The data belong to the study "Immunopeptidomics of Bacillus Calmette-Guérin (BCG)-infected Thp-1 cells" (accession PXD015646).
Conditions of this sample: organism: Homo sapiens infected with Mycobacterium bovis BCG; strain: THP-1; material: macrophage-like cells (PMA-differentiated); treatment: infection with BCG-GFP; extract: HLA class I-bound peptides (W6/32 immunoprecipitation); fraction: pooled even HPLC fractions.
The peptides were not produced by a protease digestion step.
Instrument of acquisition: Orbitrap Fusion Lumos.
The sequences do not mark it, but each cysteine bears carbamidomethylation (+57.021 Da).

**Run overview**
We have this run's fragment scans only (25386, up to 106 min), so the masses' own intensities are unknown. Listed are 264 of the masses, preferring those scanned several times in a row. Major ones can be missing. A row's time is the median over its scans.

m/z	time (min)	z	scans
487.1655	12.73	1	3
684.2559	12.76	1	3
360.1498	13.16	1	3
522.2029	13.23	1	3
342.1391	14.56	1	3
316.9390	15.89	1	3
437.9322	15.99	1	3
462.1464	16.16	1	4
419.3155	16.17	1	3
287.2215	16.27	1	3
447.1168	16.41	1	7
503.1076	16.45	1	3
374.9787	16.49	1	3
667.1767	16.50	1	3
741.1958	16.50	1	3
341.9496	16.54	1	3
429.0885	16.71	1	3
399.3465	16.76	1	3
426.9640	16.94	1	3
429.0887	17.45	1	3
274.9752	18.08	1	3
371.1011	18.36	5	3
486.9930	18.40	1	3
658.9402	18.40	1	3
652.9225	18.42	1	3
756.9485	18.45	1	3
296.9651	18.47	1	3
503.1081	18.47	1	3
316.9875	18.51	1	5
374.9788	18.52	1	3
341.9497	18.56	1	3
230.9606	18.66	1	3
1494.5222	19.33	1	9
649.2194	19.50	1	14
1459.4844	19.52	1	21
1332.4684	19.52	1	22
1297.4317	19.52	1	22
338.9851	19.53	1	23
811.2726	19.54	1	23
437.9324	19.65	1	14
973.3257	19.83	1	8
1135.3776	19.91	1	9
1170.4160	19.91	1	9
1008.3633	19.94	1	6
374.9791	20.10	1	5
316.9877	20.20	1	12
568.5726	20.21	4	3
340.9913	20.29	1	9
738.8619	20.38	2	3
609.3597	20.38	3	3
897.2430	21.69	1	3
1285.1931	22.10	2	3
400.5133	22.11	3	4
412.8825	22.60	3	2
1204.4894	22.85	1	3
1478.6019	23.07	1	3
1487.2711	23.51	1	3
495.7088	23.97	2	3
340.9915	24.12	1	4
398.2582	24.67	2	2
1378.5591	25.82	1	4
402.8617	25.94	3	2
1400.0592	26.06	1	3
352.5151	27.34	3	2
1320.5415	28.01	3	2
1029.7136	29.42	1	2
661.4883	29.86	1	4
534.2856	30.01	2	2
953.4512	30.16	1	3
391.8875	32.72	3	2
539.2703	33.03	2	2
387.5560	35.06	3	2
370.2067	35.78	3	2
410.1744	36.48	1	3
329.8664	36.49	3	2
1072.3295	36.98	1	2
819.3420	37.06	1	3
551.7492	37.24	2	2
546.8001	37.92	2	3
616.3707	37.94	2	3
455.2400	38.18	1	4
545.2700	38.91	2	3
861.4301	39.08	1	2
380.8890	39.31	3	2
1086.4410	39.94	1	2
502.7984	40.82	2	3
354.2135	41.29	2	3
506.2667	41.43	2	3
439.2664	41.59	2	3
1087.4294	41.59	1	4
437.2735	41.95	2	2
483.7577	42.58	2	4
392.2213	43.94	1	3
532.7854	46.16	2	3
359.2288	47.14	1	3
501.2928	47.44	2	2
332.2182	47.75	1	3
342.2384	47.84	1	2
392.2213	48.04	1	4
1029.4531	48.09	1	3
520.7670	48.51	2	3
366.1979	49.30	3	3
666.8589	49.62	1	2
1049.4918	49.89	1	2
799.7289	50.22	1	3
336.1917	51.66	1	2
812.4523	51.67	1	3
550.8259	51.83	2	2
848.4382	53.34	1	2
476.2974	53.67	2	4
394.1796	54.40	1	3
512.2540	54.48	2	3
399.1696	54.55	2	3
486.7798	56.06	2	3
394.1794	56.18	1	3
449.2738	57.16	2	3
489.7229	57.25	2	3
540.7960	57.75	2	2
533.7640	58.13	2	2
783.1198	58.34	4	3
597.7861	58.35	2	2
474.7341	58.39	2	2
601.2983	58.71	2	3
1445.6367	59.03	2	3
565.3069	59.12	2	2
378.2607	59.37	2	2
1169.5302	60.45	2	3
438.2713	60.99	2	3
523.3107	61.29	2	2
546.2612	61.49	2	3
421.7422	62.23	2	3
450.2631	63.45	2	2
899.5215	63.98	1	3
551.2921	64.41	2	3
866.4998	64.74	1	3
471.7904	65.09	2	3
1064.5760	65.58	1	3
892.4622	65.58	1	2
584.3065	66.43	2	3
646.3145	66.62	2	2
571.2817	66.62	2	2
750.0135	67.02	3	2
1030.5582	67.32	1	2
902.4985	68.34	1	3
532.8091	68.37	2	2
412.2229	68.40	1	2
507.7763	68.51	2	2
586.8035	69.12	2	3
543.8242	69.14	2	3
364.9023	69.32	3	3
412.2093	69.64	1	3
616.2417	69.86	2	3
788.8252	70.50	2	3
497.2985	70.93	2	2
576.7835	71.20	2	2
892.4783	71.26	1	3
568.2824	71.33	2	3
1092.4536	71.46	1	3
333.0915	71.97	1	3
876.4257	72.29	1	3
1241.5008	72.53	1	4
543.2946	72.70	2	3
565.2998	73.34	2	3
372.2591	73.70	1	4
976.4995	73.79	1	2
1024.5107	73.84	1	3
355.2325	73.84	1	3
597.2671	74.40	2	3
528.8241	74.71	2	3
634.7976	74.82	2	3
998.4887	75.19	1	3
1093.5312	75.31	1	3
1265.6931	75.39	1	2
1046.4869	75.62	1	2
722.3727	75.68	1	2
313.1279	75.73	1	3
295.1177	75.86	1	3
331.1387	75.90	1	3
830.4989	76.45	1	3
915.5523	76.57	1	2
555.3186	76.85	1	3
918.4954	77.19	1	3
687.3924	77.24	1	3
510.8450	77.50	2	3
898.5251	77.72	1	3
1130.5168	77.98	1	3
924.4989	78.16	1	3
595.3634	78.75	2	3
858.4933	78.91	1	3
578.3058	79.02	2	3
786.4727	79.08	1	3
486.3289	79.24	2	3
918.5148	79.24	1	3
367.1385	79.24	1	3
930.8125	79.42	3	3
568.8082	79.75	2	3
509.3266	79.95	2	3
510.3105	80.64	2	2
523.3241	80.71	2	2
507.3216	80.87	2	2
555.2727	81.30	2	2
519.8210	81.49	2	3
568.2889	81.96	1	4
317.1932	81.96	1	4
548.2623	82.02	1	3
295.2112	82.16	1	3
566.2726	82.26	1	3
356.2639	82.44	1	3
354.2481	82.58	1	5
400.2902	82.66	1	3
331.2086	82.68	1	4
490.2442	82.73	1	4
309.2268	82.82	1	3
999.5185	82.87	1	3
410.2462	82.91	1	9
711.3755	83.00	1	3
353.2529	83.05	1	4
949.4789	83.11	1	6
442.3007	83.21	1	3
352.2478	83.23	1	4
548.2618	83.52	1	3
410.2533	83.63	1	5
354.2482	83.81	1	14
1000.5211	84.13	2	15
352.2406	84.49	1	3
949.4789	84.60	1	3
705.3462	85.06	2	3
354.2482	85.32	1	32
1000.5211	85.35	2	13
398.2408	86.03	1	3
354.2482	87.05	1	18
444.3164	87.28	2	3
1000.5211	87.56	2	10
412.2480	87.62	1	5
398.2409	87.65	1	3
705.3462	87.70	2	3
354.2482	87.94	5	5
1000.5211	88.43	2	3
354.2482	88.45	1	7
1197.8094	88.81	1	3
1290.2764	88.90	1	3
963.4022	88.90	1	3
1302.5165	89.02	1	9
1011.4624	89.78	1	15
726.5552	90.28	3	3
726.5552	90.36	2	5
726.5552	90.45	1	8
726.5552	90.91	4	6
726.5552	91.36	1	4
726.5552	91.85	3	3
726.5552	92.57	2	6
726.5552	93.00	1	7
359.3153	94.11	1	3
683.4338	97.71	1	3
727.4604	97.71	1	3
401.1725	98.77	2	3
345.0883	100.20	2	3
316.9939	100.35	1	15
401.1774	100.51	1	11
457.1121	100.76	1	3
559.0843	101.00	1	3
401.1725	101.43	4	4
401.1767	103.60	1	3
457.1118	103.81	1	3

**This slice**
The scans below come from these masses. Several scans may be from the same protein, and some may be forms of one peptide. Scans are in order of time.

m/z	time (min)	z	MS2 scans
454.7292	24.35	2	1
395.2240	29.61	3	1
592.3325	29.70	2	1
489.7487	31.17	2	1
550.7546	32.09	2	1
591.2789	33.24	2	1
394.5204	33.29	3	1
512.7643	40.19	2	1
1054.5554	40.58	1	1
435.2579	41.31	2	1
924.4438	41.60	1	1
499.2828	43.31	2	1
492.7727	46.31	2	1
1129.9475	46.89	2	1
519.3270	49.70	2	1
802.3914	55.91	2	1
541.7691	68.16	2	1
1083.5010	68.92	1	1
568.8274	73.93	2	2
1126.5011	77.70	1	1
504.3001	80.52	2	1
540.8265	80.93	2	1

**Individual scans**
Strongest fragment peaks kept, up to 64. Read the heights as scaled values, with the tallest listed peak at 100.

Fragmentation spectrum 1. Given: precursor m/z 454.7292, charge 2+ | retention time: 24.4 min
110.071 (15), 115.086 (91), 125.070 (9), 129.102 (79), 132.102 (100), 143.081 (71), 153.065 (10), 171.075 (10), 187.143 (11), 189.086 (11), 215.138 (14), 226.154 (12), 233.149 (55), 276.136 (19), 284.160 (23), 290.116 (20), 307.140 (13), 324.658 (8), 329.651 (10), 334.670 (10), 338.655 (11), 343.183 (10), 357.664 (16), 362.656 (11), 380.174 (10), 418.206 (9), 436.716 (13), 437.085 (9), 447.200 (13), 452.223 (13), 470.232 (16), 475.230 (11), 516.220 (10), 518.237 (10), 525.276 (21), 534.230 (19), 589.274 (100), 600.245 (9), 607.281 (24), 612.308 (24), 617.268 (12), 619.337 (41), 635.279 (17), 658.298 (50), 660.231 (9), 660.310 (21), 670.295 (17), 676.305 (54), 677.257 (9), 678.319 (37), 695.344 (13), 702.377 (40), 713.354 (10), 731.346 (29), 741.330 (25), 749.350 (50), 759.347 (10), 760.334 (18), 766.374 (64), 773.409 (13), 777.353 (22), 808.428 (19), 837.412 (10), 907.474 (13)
Peak labels:
y1	132.102
y2	233.149
y6	619.337
y7	766.374
y8	837.412
b2	143.081
b3	290.116
b4	418.206
b5	475.230
b6	589.274
b7	676.305
b7^2	338.655
b8	777.353
y2-18	215.138
y7-64	702.377
y7-17	749.350
y8-64	773.409
b2-18	125.070
b6-64	525.276
b7-64	612.308
b7-18	658.298
b7-18^2	329.651
b8-64	713.354
b8-18	759.347
b8-17	760.334
b8-18^2	380.174
a2	115.086
int ST-18	171.075
int ST	189.086
int M[+15.9949]K	276.136
int M[+15.9949]KGN	447.200
Top candidate: AAM[+15.9949]KGNSTL (0.99)
Source protein: Leucine-rich repeat-containing protein 41 (LRRC41, Q15345, Homo sapiens)

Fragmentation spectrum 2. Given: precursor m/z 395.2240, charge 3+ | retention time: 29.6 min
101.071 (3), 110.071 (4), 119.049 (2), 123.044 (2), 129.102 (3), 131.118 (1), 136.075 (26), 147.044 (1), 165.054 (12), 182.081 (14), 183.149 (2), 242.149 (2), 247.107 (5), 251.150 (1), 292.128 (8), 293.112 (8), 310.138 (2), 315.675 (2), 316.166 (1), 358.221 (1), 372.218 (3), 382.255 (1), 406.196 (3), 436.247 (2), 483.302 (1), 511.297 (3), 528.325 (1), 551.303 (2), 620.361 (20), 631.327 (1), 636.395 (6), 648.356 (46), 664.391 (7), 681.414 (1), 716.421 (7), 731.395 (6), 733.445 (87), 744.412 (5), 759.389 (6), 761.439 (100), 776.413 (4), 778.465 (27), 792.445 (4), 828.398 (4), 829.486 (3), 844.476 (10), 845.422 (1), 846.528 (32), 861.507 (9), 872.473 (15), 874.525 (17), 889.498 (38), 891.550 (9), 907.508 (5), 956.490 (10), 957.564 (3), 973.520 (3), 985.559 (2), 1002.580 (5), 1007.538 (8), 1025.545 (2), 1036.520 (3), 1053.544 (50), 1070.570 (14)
Peak labels:
y1	182.081
y2	310.138
y6	845.422
y7	973.520
y8	1070.570
b6	761.439
b7	874.525
b8	1002.580
y2-18	292.128
y2-17	293.112
y3-17	406.196
y6-17	828.398
y7-17	956.490
y8-17	1053.544
b6-17	744.412
b6-18^2	372.218
b8-17	985.559
a2	183.149
a6	733.445
a7	846.528
int PKR	382.255
int PKRE	511.297
int KREH	551.303
int PKREH	648.356
imm Q	101.071
imm H	110.071
imm Y	136.075
Top candidate: LPKREHLQY (0.99)
Source protein: Protein artemis (DCLRE1C, Q96SD1, Homo sapiens)

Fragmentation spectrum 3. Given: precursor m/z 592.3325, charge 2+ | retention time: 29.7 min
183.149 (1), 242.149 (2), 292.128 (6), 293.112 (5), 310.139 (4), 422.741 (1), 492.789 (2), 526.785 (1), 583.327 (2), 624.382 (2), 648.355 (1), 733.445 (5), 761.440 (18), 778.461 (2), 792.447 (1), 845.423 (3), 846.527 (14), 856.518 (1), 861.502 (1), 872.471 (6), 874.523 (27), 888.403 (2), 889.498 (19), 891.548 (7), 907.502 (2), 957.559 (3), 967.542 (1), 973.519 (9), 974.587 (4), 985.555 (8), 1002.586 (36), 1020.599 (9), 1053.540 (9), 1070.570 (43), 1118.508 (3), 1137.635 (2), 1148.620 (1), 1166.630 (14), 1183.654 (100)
The same neutral mass as scan 2, at another charge and at about the same time. Recurring here: that scan's b6, b7, b8, y2, y6, y7 and y8.
Peak labels:
y2	310.139
y6	845.423
y7	973.519
y8	1070.570
b5	624.382
b6	761.440
b7	874.523
b8	1002.586
y2-18	292.128
y2-17	293.112
y8-17	1053.540
y8-18^2	526.785
b7-18	856.518
b8-17	985.555
b8-18^2	492.789
a2	183.149
a6	733.445
a7	846.527
a8	974.587
parent-18^2	583.327
parent	1183.654
int LQ	242.149
int PKREH	648.355
Top candidate: LPKREHLQY (0.99)
Source protein: Protein artemis (DCLRE1C, Q96SD1, Homo sapiens)

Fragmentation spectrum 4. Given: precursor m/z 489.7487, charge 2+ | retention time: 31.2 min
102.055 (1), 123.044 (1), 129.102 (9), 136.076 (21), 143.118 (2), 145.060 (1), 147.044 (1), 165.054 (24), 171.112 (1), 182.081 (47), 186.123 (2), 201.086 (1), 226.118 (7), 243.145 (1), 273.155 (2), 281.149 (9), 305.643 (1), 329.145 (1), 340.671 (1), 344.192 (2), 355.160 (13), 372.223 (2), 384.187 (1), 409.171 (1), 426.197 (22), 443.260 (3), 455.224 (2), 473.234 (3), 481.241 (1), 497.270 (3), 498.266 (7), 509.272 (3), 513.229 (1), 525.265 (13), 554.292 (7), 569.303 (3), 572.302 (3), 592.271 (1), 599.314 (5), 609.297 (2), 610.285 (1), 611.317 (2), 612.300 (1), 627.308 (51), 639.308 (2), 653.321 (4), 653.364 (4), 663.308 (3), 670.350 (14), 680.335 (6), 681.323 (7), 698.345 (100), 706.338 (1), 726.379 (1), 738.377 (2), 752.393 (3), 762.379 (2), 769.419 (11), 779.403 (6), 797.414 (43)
Peak labels:
y1	182.081
y2	281.149
y6	706.338
b2	145.060
b3	273.155
b5	498.266
b6	627.308
b7	698.345
b8	797.414
b6-17	610.285
b6-17^2	305.643
b7-18	680.335
b7-17	681.323
b7-18^2	340.671
b8-18	779.403
a6	599.314
a7	670.350
a8	769.419
int AV-28	143.118
int AV	171.112
int GK	186.123
int EA	201.086
int PQ	226.118
int QEA	329.145
int PQE	355.160
int PQEA	426.197
int PQEAV	525.265
imm E	102.055
imm Y	136.076
Top candidate: SGKPQEAVY (0.99)
Source protein: Ras GTPase-activating protein-binding protein 2 (G3BP2, Q9UN86, Homo sapiens)

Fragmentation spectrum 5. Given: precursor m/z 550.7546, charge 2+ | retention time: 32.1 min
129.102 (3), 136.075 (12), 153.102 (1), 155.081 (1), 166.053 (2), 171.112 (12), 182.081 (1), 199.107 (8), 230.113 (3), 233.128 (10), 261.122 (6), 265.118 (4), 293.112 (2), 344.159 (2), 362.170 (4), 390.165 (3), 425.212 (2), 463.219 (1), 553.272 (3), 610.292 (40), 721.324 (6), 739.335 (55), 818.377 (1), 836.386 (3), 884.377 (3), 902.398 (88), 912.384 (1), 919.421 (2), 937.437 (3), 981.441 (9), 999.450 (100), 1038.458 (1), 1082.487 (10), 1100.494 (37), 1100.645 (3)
Peak labels:
y1	182.081
y3	425.212
y4	553.272
y5	610.292
y6	739.335
y7	902.398
y8	999.450
b2	199.107
b3	362.170
b8	919.421
y6-18	721.324
y8-18	981.441
b3-18	344.159
a2	171.112
parent	1100.494
int PY-28	233.128
int PY	261.122
int YE-28	265.118
int YE	293.112
int PYE	390.165
imm Y	136.075
Top candidate: TPYEGQRSY (0.99)
Source protein: Regulator of nonsense transcripts 1 (UPF1, Q92900, Homo sapiens)

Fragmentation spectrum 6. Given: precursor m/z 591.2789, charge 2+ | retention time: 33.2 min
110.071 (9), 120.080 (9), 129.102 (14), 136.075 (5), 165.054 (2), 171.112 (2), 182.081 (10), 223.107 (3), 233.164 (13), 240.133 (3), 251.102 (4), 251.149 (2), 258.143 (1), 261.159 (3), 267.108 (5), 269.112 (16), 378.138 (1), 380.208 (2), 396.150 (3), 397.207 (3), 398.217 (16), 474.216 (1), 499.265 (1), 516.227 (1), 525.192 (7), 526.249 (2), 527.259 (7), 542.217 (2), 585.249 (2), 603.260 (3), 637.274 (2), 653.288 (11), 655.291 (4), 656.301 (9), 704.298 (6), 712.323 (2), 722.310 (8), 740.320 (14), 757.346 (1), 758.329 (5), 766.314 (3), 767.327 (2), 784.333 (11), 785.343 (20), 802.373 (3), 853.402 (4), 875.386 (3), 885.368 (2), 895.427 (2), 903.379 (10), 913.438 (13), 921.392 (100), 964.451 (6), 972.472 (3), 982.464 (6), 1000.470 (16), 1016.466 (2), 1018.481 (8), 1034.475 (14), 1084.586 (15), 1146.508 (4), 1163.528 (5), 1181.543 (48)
Peak labels:
y1	182.081
y2	269.112
y3	397.207
y4	526.249
y5	655.291
y6	784.333
y7	921.392
y8	1034.475
b2	261.159
b3	398.217
b4	527.259
b5	656.301
b6	785.343
b7	913.438
b8	1000.470
y2-18	251.102
y5-18	637.274
y7-18	903.379
y8-18	1016.466
b3-18	380.208
b6-18	767.327
b7-18	895.427
b8-18	982.464
a2	233.164
a4	499.265
a6	757.346
a8	972.472
parent	1181.543
int EK-18	240.133
int LH	251.149
int EK	258.143
int HE	267.108
int HEE-18	378.138
int HEE	396.150
int EEKS	474.216
int EEEK	516.227
int HEEE	525.192
imm H	110.071
imm F	120.080
imm Y	136.075
Top candidate: FLHEEEKSY (0.99)
Source protein: E3 ubiquitin-protein ligase TRIM38 (TRIM38, O00635, Homo sapiens)

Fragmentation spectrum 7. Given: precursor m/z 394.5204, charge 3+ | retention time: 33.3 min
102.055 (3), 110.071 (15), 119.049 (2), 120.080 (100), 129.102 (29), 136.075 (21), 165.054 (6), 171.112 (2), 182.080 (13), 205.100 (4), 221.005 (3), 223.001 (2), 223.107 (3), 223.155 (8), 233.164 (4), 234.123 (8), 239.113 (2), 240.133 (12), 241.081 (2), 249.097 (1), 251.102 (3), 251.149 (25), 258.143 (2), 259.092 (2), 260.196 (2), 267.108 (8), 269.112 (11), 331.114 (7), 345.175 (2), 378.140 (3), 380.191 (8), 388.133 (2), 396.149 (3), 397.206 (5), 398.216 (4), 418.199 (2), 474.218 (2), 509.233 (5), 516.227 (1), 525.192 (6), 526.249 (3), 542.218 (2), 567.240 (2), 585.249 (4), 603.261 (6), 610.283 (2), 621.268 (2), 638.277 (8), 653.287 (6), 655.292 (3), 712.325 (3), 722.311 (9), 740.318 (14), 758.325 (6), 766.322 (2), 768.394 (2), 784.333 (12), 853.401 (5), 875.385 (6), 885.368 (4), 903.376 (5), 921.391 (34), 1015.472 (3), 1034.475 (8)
The same neutral mass as scan 6, at another charge and at about the same time. Shared peaks include scan 6's y1, y2, y3, y4, y5, y6, y7 and y8.
Peak labels:
y1	182.080
y2	269.112
y3	397.206
y4	526.249
y5	655.292
y6	784.333
y7	921.391
y8	1034.475
b3	398.216
y2-18	251.102
y6-18	766.322
y7-18	903.376
a2	233.164
int LH-28	223.155
int HE-28	239.113
int EK-18	240.133
int EE-18	241.081
int HE-18	249.097
int LH	251.149
int EK	258.143
int EE	259.092
int HE	267.108
int EKS	345.175
int HEE-18	378.140
int LHE	380.191
int EEE	388.133
int HEE	396.149
int EEKS	474.218
int LHEE	509.233
int EEEK	516.227
int HEEE	525.192
imm E	102.055
imm H	110.071
imm F	120.080
imm Y	136.075
Top candidate: FLHEEEKSY (0.99)
Source protein: E3 ubiquitin-protein ligase TRIM38 (TRIM38, O00635, Homo sapiens)

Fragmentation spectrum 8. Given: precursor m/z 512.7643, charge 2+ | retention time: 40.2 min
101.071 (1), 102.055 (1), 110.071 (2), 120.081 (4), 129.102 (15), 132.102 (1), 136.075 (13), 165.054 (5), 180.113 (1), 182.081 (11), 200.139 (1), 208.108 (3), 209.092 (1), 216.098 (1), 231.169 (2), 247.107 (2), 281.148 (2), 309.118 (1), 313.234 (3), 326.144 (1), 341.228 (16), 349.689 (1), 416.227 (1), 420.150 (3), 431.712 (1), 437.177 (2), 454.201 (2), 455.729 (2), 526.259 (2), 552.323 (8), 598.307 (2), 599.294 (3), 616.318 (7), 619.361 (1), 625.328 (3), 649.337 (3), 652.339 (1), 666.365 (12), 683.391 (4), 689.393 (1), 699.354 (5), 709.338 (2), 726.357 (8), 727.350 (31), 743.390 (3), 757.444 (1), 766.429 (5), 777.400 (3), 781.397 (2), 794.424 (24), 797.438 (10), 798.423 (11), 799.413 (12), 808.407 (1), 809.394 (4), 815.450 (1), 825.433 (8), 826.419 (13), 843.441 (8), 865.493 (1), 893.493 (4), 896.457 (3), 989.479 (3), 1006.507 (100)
Peak labels:
y1	182.081
y2	281.148
y5	652.339
y6	799.413
y7	896.457
b5	616.318
b7	843.441
y6-18	781.397
b2-18	208.108
b2-17	209.092
b5-18	598.307
b5-17	599.294
b6-17	727.350
b7-18	825.433
b7-17	826.419
a1	101.071
a7	815.450
imm F	120.081
imm Y	136.075
Top candidate: QPFRSQVY (0.99)
Source protein: Protein PRRC2B (PRRC2B, Q5JSZ5, Homo sapiens)
Probable second peptide in the scan: RAIPNNQVL/2 at m/z 512.80, with y1 132.102, y2 231.169, b3 341.228, b5 552.323, b6 666.365, b7 794.424, b8 893.493

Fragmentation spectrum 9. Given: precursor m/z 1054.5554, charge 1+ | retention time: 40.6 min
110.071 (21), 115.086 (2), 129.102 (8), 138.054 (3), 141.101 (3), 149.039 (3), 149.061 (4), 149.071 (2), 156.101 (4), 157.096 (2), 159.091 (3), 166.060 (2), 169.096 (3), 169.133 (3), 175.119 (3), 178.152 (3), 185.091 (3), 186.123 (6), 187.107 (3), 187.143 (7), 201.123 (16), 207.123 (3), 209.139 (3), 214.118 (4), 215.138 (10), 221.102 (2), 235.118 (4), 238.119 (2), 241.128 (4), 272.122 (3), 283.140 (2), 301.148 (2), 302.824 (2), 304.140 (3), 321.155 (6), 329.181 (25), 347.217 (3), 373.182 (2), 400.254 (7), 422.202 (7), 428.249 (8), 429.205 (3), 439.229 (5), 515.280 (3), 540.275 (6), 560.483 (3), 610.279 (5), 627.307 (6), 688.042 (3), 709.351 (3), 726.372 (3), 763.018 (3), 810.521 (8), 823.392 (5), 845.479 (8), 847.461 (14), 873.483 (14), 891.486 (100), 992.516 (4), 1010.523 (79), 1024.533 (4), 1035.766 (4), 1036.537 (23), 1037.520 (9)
Peak labels:
y3	439.229
y4	540.275
y5	627.307
y6	726.372
b2	215.138
b3	329.181
b4	428.249
b5	515.280
b8	873.483
y5-17	610.279
y6-17	709.351
y7-17	823.392
a2	187.143
a4	400.254
a8	845.479
parent-18	1036.537
parent-17	1037.520
int NVS-18	283.140
int NVS	301.148
Top candidate: TLNVSTTRY (0.99)
Source protein: Ankyrin repeat domain-containing protein 10 (ANKRD10, Q9NXR5, Homo sapiens)

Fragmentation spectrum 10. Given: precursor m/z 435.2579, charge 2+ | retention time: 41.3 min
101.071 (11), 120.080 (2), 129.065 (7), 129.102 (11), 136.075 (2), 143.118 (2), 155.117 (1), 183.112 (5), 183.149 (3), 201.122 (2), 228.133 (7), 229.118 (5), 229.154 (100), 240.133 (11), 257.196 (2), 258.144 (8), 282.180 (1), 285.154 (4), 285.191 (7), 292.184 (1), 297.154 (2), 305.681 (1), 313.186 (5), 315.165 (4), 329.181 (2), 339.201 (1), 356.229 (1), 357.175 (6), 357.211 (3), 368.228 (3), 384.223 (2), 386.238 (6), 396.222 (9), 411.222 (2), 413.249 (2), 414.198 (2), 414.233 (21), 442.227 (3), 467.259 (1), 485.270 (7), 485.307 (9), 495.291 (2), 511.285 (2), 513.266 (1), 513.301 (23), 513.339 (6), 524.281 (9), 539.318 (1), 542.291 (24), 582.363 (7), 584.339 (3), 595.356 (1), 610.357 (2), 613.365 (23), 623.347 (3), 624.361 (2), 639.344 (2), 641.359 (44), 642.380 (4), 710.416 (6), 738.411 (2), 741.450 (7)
Peak labels:
y2	229.154
y5	513.339
y6	642.380
y7	741.450
b2	129.065
b3	228.133
b4	357.175
b5	485.270
b6	542.291
b7	641.359
b8	738.411
b5-18	467.259
b6-18	524.281
b7-18	623.347
a2	101.071
a4	329.181
a7	613.365
a8	710.416
int VE-28	201.122
int VE	229.118
int EK-18	240.133
int EK	258.144
int KGV	285.191
int EKG-18	297.154
int EKG	315.165
int VEK-18	339.201
int VEK	357.211
int VEKG	414.233
Top candidate: GAVEKGVPL (0.99)
Source protein: Alpha-enolase (ENO1, P06733, Homo sapiens)

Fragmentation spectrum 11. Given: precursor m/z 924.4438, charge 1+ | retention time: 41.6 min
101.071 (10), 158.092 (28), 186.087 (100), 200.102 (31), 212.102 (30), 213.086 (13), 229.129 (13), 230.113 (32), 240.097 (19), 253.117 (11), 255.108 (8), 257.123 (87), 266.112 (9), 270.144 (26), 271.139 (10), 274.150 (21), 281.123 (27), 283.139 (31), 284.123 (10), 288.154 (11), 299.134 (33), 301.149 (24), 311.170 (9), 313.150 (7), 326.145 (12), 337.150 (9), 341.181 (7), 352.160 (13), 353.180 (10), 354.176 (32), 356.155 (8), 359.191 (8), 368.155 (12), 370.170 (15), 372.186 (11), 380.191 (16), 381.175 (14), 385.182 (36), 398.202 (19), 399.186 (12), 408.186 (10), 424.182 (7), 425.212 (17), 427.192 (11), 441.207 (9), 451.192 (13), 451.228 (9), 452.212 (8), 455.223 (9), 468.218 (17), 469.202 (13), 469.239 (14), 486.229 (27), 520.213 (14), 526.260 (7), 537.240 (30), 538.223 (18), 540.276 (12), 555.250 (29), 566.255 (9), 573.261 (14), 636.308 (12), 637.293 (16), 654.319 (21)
Peak labels:
y2	253.117
b2	186.087
b3	257.123
b4	385.182
b5	486.229
b6	573.261
b4-17	368.155
b5-18	468.218
b5-17	469.202
b6-18	555.250
b7-18	654.319
a2	158.092
a3	229.129
int TSV-18	270.144
int AAQ	271.139
int AQT-18	283.139
int TSV	288.154
int AQT	301.149
int TSVA	359.191
int AAQT	372.186
imm Q	101.071
Top candidate: NAAQTSVAY (0.99)
Source protein: Arginine--tRNA ligase, cytoplasmic (RARS1, P54136, Homo sapiens)

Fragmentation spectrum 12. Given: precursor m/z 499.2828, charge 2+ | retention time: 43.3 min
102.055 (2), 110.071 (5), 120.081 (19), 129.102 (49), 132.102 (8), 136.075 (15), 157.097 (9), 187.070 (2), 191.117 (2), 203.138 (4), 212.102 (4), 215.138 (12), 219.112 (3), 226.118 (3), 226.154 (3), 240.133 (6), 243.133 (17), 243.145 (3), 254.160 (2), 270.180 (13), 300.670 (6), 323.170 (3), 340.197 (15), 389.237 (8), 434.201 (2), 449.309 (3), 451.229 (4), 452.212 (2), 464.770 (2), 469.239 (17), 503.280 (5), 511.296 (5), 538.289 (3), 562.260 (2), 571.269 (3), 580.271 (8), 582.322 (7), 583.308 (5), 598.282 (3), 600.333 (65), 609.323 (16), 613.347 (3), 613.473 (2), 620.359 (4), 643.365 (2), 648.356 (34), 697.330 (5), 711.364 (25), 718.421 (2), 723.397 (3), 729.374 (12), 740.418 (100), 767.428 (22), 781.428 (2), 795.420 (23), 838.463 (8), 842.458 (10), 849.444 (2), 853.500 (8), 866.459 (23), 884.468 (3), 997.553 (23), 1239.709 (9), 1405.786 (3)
Peak labels:
y1	132.102
y2	203.138
y5	643.365
y6	740.418
y7	853.500
b5	511.296
b6	648.356
b7	795.420
b8	866.459
y6-17	723.397
b3-18	240.133
a6	620.359
a7	767.428
a8	838.463
parent	997.553
int PRHF	538.289
int PRHFA	609.323
imm H	110.071
imm F	120.081
Top candidate: GSIPRHFAL (0.99)
Source protein: SRSF protein kinase 2 (SRPK2, P78362, Homo sapiens)
Probable second peptide in the scan: GVIEPNKEL/2 at m/z 499.78, with b2 157.097, b3 270.180, y3 389.237, y4 503.280, y5 600.333, y6 729.374, y7 842.458

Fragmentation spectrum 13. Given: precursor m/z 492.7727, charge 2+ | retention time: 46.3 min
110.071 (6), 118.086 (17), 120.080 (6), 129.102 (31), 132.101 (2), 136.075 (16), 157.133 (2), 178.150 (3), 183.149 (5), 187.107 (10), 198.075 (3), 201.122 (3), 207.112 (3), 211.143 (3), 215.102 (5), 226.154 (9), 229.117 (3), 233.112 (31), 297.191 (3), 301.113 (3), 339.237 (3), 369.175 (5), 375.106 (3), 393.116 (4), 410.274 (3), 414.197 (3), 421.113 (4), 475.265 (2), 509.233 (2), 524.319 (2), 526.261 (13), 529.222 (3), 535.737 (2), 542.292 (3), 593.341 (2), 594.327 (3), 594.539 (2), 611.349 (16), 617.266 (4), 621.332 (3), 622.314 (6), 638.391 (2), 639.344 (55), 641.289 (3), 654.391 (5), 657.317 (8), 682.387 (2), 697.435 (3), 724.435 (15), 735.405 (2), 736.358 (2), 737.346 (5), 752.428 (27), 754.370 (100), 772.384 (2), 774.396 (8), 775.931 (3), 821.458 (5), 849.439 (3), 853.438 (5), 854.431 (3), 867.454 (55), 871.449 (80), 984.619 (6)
Peak labels:
y1	118.086
y2	233.112
y7	774.396
y8	871.449
b2	211.143
b3	339.237
b4	410.274
b5	524.319
b6	639.344
b7	752.428
b8	867.454
y2-18	215.102
y8-18	853.438
y8-17	854.431
b6-18	621.332
b6-17	622.314
b7-17	735.405
b8-18	849.439
a2	183.149
a6	611.349
a7	724.435
int DL-28	201.122
int PK	226.154
int DL	229.117
int PKA	297.191
int AND	301.113
int ANDL	414.197
int PKAND	526.261
Top candidate: IPKANDLDV (0.99)
Source protein: Transcription factor EB (TFEB, P19484, Homo sapiens)

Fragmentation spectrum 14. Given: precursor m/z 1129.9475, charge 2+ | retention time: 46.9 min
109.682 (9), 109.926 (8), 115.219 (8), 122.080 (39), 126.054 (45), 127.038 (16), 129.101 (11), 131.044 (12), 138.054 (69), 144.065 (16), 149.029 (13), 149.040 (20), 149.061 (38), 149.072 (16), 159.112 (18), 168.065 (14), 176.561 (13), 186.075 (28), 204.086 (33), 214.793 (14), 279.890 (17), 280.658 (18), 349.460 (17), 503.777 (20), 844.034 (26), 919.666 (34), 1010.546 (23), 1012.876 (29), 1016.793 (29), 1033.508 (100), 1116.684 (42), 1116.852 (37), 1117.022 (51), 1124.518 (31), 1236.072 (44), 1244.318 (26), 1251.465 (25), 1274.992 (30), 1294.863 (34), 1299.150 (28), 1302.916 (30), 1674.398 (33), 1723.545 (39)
Peak labels: no assignments
Top candidate: unknown

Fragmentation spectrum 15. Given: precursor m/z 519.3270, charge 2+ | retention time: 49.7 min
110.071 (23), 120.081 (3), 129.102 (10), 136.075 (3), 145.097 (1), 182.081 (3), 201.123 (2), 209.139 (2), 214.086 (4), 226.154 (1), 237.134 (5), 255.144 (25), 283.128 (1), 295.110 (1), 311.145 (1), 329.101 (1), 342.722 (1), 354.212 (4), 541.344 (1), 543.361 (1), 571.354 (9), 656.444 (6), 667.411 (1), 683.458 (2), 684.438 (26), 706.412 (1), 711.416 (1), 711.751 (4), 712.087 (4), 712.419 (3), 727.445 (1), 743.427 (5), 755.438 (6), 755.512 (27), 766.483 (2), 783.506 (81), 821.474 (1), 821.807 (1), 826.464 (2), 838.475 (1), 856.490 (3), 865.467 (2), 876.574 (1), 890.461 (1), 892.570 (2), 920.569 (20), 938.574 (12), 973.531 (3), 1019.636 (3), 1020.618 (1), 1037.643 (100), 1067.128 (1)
Peak labels:
y2	255.144
y3	354.212
y6	667.411
b5	571.354
b6	684.438
b6^2	342.722
b7	783.506
b8	920.569
y2-18	237.134
b7-17	766.483
a5	543.361
a6	656.444
a7	755.512
a8	892.570
parent	1037.643
int SL	201.123
imm H	110.071
Top candidate: RITSLIVHV (0.99)
Source protein: Zinc finger protein 260 (ZNF260, Q3ZCT1, Homo sapiens)

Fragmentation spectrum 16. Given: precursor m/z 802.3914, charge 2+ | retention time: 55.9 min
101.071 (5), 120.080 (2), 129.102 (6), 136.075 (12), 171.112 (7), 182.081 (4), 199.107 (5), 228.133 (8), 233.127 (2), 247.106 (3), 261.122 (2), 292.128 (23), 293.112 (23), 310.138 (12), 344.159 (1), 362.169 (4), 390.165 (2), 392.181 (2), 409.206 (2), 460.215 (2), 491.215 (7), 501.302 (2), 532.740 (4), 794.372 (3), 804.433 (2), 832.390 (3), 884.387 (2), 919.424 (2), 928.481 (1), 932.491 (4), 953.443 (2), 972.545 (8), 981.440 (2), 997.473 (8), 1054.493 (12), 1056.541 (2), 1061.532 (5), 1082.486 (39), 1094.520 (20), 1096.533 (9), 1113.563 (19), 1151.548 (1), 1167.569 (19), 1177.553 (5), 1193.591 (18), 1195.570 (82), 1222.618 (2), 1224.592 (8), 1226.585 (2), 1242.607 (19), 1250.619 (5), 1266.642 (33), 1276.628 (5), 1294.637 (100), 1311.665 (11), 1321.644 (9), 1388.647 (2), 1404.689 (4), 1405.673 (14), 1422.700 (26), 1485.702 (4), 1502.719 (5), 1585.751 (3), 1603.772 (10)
Against scan 5, the neutral mass is about 503.27 Da heavier. Shared peaks include that scan's b2, b3, b8 and y1. Shifted by that mass: that scan's y3 to 928.481 (y7 here), y4 to 1056.541 (y8 here), y5 to 1113.563 (y9 here), y6 to 1242.607 (y10 here), y7 to 1405.673 (y11 here).
Peak labels:
y1	182.081
y2	310.138
y3	409.206
y7	928.481
y8	1056.541
y9	1113.563
y10	1242.607
y11	1405.673
y12	1502.719
b2	199.107
b3	362.169
b4	491.215
b7	832.390
b8	919.424
b8^2	460.215
b9	1082.486
b10	1195.570
b11	1294.637
b12	1422.700
y2-18	292.128
y2-17	293.112
y3-17	392.181
y9-17	1096.533
y10-18	1224.592
y11-17	1388.647
y12-17	1485.702
b3-18	344.159
b9-18^2	532.740
b10-18	1177.553
b11-18	1276.628
b12-18	1404.689
a2	171.112
a9	1054.493
a10	1167.569
a11	1266.642
parent	1603.772
int VQ	228.133
int PY-28	233.127
int PY	261.122
int PYE	390.165
imm Q	101.071
imm Y	136.075
Top candidate: TPYEGQRSYLVQY (0.99)
Source protein: Regulator of nonsense transcripts 1 (UPF1, Q92900, Homo sapiens)

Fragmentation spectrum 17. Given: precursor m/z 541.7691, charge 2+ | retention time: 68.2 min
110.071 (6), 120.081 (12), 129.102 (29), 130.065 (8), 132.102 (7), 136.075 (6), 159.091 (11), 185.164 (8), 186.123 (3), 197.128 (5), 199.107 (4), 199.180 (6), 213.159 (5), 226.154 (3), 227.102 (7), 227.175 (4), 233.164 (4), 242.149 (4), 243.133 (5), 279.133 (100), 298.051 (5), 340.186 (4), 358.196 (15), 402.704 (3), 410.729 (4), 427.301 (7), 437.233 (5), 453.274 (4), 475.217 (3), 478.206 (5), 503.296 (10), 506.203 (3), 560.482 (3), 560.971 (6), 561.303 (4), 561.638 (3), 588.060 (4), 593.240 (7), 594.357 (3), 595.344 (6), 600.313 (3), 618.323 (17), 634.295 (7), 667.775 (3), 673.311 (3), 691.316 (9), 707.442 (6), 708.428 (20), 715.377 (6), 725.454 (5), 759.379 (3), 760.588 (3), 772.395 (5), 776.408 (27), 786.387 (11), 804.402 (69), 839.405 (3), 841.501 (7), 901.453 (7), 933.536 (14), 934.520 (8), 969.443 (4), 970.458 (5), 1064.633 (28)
Peak labels:
y2	279.133
y8	969.443
b5	503.296
b6	618.323
b7	804.402
b7^2	402.704
b8	901.453
b6-18	600.313
b7-18	786.387
a7	776.408
int GK	186.123
int GFDW	506.203
imm F	120.081
imm Y	136.075
imm W	159.091
Top candidate: LGKGFDWPY (0.99)
Source protein: Galactocerebrosidase (GALC, P54803, Homo sapiens)

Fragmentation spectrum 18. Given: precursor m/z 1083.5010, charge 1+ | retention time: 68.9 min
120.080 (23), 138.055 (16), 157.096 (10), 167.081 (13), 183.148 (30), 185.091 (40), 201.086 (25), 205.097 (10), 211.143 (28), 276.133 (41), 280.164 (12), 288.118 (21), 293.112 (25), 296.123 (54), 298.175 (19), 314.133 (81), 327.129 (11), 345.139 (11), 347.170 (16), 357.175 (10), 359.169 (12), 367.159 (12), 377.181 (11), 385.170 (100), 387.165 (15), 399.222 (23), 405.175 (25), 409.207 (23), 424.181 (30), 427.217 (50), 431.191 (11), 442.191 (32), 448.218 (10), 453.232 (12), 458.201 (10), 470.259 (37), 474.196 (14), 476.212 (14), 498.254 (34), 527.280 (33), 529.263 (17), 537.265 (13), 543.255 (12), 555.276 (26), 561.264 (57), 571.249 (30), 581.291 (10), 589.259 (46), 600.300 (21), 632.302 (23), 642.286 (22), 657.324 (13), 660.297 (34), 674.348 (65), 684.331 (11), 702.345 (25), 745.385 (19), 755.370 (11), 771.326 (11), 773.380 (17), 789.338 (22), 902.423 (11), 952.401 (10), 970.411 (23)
Peak labels:
y9	970.411
b2	211.143
b3	298.175
b4	427.217
b5	498.254
b6	555.276
b7	702.345
b8	773.380
b9	902.423
y2-18	293.112
y9-18	952.401
b6-18	537.265
b7-18	684.331
b8-18	755.370
a2	183.148
a4	399.222
a5	470.259
a6	527.280
a7	674.348
a8	745.385
int AGF	276.133
int SEA	288.118
int PSE-18	296.123
int PSE	314.133
int SEAG	345.139
int AGFA	347.170
int PSEA	385.170
int EAGF	405.175
int PSEAG	442.191
int PSEAGF	589.259
imm F	120.080
Top candidate: LPSEAGFAEY (0.99)
Source protein: Thiosulfate sulfurtransferase (TST, Q16762, Homo sapiens)

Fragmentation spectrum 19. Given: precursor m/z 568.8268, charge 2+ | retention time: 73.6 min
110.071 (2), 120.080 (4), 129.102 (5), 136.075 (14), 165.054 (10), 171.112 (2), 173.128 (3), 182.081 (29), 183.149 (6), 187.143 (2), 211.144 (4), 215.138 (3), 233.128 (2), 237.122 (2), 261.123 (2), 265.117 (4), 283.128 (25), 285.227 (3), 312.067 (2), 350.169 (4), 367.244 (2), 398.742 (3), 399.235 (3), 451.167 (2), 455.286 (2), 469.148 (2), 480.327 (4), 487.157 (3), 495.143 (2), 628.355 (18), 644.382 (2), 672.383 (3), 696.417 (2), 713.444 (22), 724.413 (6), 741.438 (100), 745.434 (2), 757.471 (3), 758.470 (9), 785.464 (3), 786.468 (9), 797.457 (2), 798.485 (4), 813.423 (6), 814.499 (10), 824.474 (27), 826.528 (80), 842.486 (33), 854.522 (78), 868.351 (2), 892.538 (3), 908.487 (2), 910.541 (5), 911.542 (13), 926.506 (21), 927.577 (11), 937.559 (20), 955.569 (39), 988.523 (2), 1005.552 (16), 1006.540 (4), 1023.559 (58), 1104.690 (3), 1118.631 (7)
Peak labels:
y1	182.081
y2	283.128
y6	813.423
y7	926.506
y8	1023.559
b2	211.144
b4	480.327
b6	741.438
b7	854.522
b8	955.569
y2-18	265.117
y7-18	908.487
y8-18	1005.552
y8-17	1006.540
b6-17	724.413
b8-18	937.559
a2	183.149
a6	713.444
a7	826.528
a8	927.577
int LT-28	187.143
int LT	215.138
int PIR	367.244
int PIRFN	628.355
imm F	120.080
imm Y	136.075
Top candidate: LPIRFNLTY (0.99)
Source protein: Threonine--tRNA ligase 1, cytoplasmic (TARS1, P26639, Homo sapiens) (or a close relative)

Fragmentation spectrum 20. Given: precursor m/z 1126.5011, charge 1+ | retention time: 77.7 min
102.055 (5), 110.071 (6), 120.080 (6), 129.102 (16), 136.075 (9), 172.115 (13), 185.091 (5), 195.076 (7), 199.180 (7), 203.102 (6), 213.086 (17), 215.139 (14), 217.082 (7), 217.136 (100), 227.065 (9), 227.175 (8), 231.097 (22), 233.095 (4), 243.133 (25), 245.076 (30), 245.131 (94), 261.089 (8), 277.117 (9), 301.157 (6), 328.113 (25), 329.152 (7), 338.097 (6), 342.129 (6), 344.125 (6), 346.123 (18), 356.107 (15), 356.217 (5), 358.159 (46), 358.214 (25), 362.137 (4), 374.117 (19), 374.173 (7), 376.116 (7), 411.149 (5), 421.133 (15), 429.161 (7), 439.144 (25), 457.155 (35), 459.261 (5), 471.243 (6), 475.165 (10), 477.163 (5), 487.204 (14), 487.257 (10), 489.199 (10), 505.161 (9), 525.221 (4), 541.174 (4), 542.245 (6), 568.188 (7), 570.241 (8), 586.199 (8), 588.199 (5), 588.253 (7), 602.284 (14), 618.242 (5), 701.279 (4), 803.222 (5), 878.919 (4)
Peak labels:
y4	525.221
b2	245.131
b3	358.214
b4	487.257
b5	602.284
y2-18	277.117
a2	217.136
a4	459.261
int DET-18	328.113
int DET	346.123
int EDE-18	356.107
int IIE	356.217
int IED	358.159
int EDE	374.117
int IIED	471.243
int EDET	475.165
int IEDE	487.204
imm E	102.055
imm F	120.080
Top candidate: MIIEDETEF (0.98)
Source protein: Cap-specific mRNA (nucleoside-2'-O-)-methyltransferase 1 (CMTR1, Q8N1G2, Homo sapiens)

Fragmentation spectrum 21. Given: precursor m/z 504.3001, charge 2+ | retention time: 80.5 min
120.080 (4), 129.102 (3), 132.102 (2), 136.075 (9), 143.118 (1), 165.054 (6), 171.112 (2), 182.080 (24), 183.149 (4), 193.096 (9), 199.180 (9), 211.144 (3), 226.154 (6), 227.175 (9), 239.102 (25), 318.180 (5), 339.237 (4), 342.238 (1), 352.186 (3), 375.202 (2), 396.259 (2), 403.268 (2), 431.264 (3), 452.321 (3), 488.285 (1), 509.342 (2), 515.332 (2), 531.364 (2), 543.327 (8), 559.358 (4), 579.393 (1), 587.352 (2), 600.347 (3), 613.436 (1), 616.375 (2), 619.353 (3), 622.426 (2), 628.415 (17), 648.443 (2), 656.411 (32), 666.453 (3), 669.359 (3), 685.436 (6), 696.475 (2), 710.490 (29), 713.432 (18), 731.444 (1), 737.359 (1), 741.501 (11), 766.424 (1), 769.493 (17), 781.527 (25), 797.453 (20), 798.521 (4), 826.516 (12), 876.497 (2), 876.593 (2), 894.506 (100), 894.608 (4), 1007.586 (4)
Peak labels:
y1	182.080
y2	239.102
y3	352.186
y6	669.359
y7	797.453
y8	894.506
b2	211.144
b3	339.237
b4	452.321
b5	509.342
b6	656.411
b7	769.493
b8	826.516
a2	183.149
a6	628.415
a7	741.501
a8	798.521
parent	1007.586
int IG-28	143.118
int IG	171.112
int PK	226.154
int IGF	318.180
int GFLG	375.202
int PKIG	396.259
int IGFL	431.264
int PKIGF	543.327
imm F	120.080
imm Y	136.075
Top candidate: LPKIGFLGY (0.95)
Source protein: Solute carrier family 38 member 6 (SLC38A6, Q8IZM9, Homo sapiens)

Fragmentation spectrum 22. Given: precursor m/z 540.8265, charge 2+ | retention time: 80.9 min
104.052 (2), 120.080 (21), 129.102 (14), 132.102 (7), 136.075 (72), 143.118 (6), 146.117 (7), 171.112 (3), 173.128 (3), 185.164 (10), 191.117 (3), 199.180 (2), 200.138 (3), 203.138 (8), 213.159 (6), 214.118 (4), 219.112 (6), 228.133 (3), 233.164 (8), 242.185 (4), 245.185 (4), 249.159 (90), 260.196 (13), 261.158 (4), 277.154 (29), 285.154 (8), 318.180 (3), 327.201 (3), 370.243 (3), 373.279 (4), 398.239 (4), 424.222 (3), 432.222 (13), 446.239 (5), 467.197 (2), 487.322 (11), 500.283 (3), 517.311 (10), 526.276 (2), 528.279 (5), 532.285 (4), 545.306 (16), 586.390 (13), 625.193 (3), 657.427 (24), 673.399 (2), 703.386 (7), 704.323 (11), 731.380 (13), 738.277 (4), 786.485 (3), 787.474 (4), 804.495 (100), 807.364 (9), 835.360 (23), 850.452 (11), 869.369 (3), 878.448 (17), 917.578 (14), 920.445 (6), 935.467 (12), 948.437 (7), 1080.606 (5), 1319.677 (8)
Peak labels:
y1	132.102
y2	260.196
y3	373.279
y4	487.322
y5	586.390
y6	657.427
y7	804.495
y8	917.578
b2	277.154
b3	424.222
y2-18	242.185
y7-17	787.474
a2	249.159
int AV-28	143.118
int AV	171.112
int FA-28	191.117
int NI-28	200.138
int VN	214.118
int FA	219.112
int NI	228.133
int LF-28	233.164
int LF	261.158
int AVN	285.154
int FAV	318.180
int VNI	327.201
int AVNI	398.239
int FAVN	432.222
imm F	120.080
imm Y	136.075
Top candidate: YLFAVNIKL (0.99)
Source protein: Cap-specific mRNA (nucleoside-2'-O-)-methyltransferase 1 (CMTR1, Q8N1G2, Homo sapiens)

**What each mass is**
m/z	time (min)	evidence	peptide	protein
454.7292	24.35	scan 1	AAM[+15.9949]KGNSTL	LRRC41
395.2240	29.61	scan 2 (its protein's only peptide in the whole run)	LPKREHLQY	DCLRE1C (rests on one peptide)
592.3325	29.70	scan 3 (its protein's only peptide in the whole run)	LPKREHLQY	DCLRE1C (rests on one peptide)
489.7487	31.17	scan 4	SGKPQEAVY	G3BP2
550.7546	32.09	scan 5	TPYEGQRSY	UPF1
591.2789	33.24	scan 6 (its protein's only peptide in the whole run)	FLHEEEKSY	TRIM38 (rests on one peptide)
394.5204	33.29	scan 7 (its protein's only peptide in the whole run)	FLHEEEKSY	TRIM38 (rests on one peptide)
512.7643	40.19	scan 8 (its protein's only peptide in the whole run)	QPFRSQVY	PRRC2B (rests on one peptide)
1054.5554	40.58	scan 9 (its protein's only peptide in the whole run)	TLNVSTTRY	ANKRD10 (rests on one peptide)
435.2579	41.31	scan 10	GAVEKGVPL	ENO1
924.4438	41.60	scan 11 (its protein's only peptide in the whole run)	NAAQTSVAY	RARS1 (rests on one peptide)
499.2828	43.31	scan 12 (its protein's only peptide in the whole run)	GSIPRHFAL	SRPK2 (rests on one peptide)
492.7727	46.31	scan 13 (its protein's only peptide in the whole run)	IPKANDLDV	TFEB (rests on one peptide)
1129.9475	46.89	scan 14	not assigned	-
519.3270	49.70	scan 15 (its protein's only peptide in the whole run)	RITSLIVHV	ZNF260 (rests on one peptide)
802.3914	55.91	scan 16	TPYEGQRSYLVQY	UPF1
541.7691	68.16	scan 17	LGKGFDWPY	GALC
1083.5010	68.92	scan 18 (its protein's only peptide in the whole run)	LPSEAGFAEY	TST (rests on one peptide)
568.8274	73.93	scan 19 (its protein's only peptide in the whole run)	LPIRFNLTY	TARS1 (or a close relative) (rests on one peptide)
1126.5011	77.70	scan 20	MIIEDETEF	CMTR1
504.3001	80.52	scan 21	LPKIGFLGY	SLC38A6
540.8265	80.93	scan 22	YLFAVNIKL	CMTR1

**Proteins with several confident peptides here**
- Scans 5 and 16: 2 peptides of Regulator of nonsense transcripts 1 (UPF1, Q92900, Homo sapiens). These scans cover residues 805-817 of its 1129 residues.
- Scans 20 and 22: 2 peptides of Cap-specific mRNA (nucleoside-2'-O-)-methyltransferase 1 (CMTR1, Q8N1G2, Homo sapiens). These scans cover residues 182-190 and 459-467 of its 835 residues.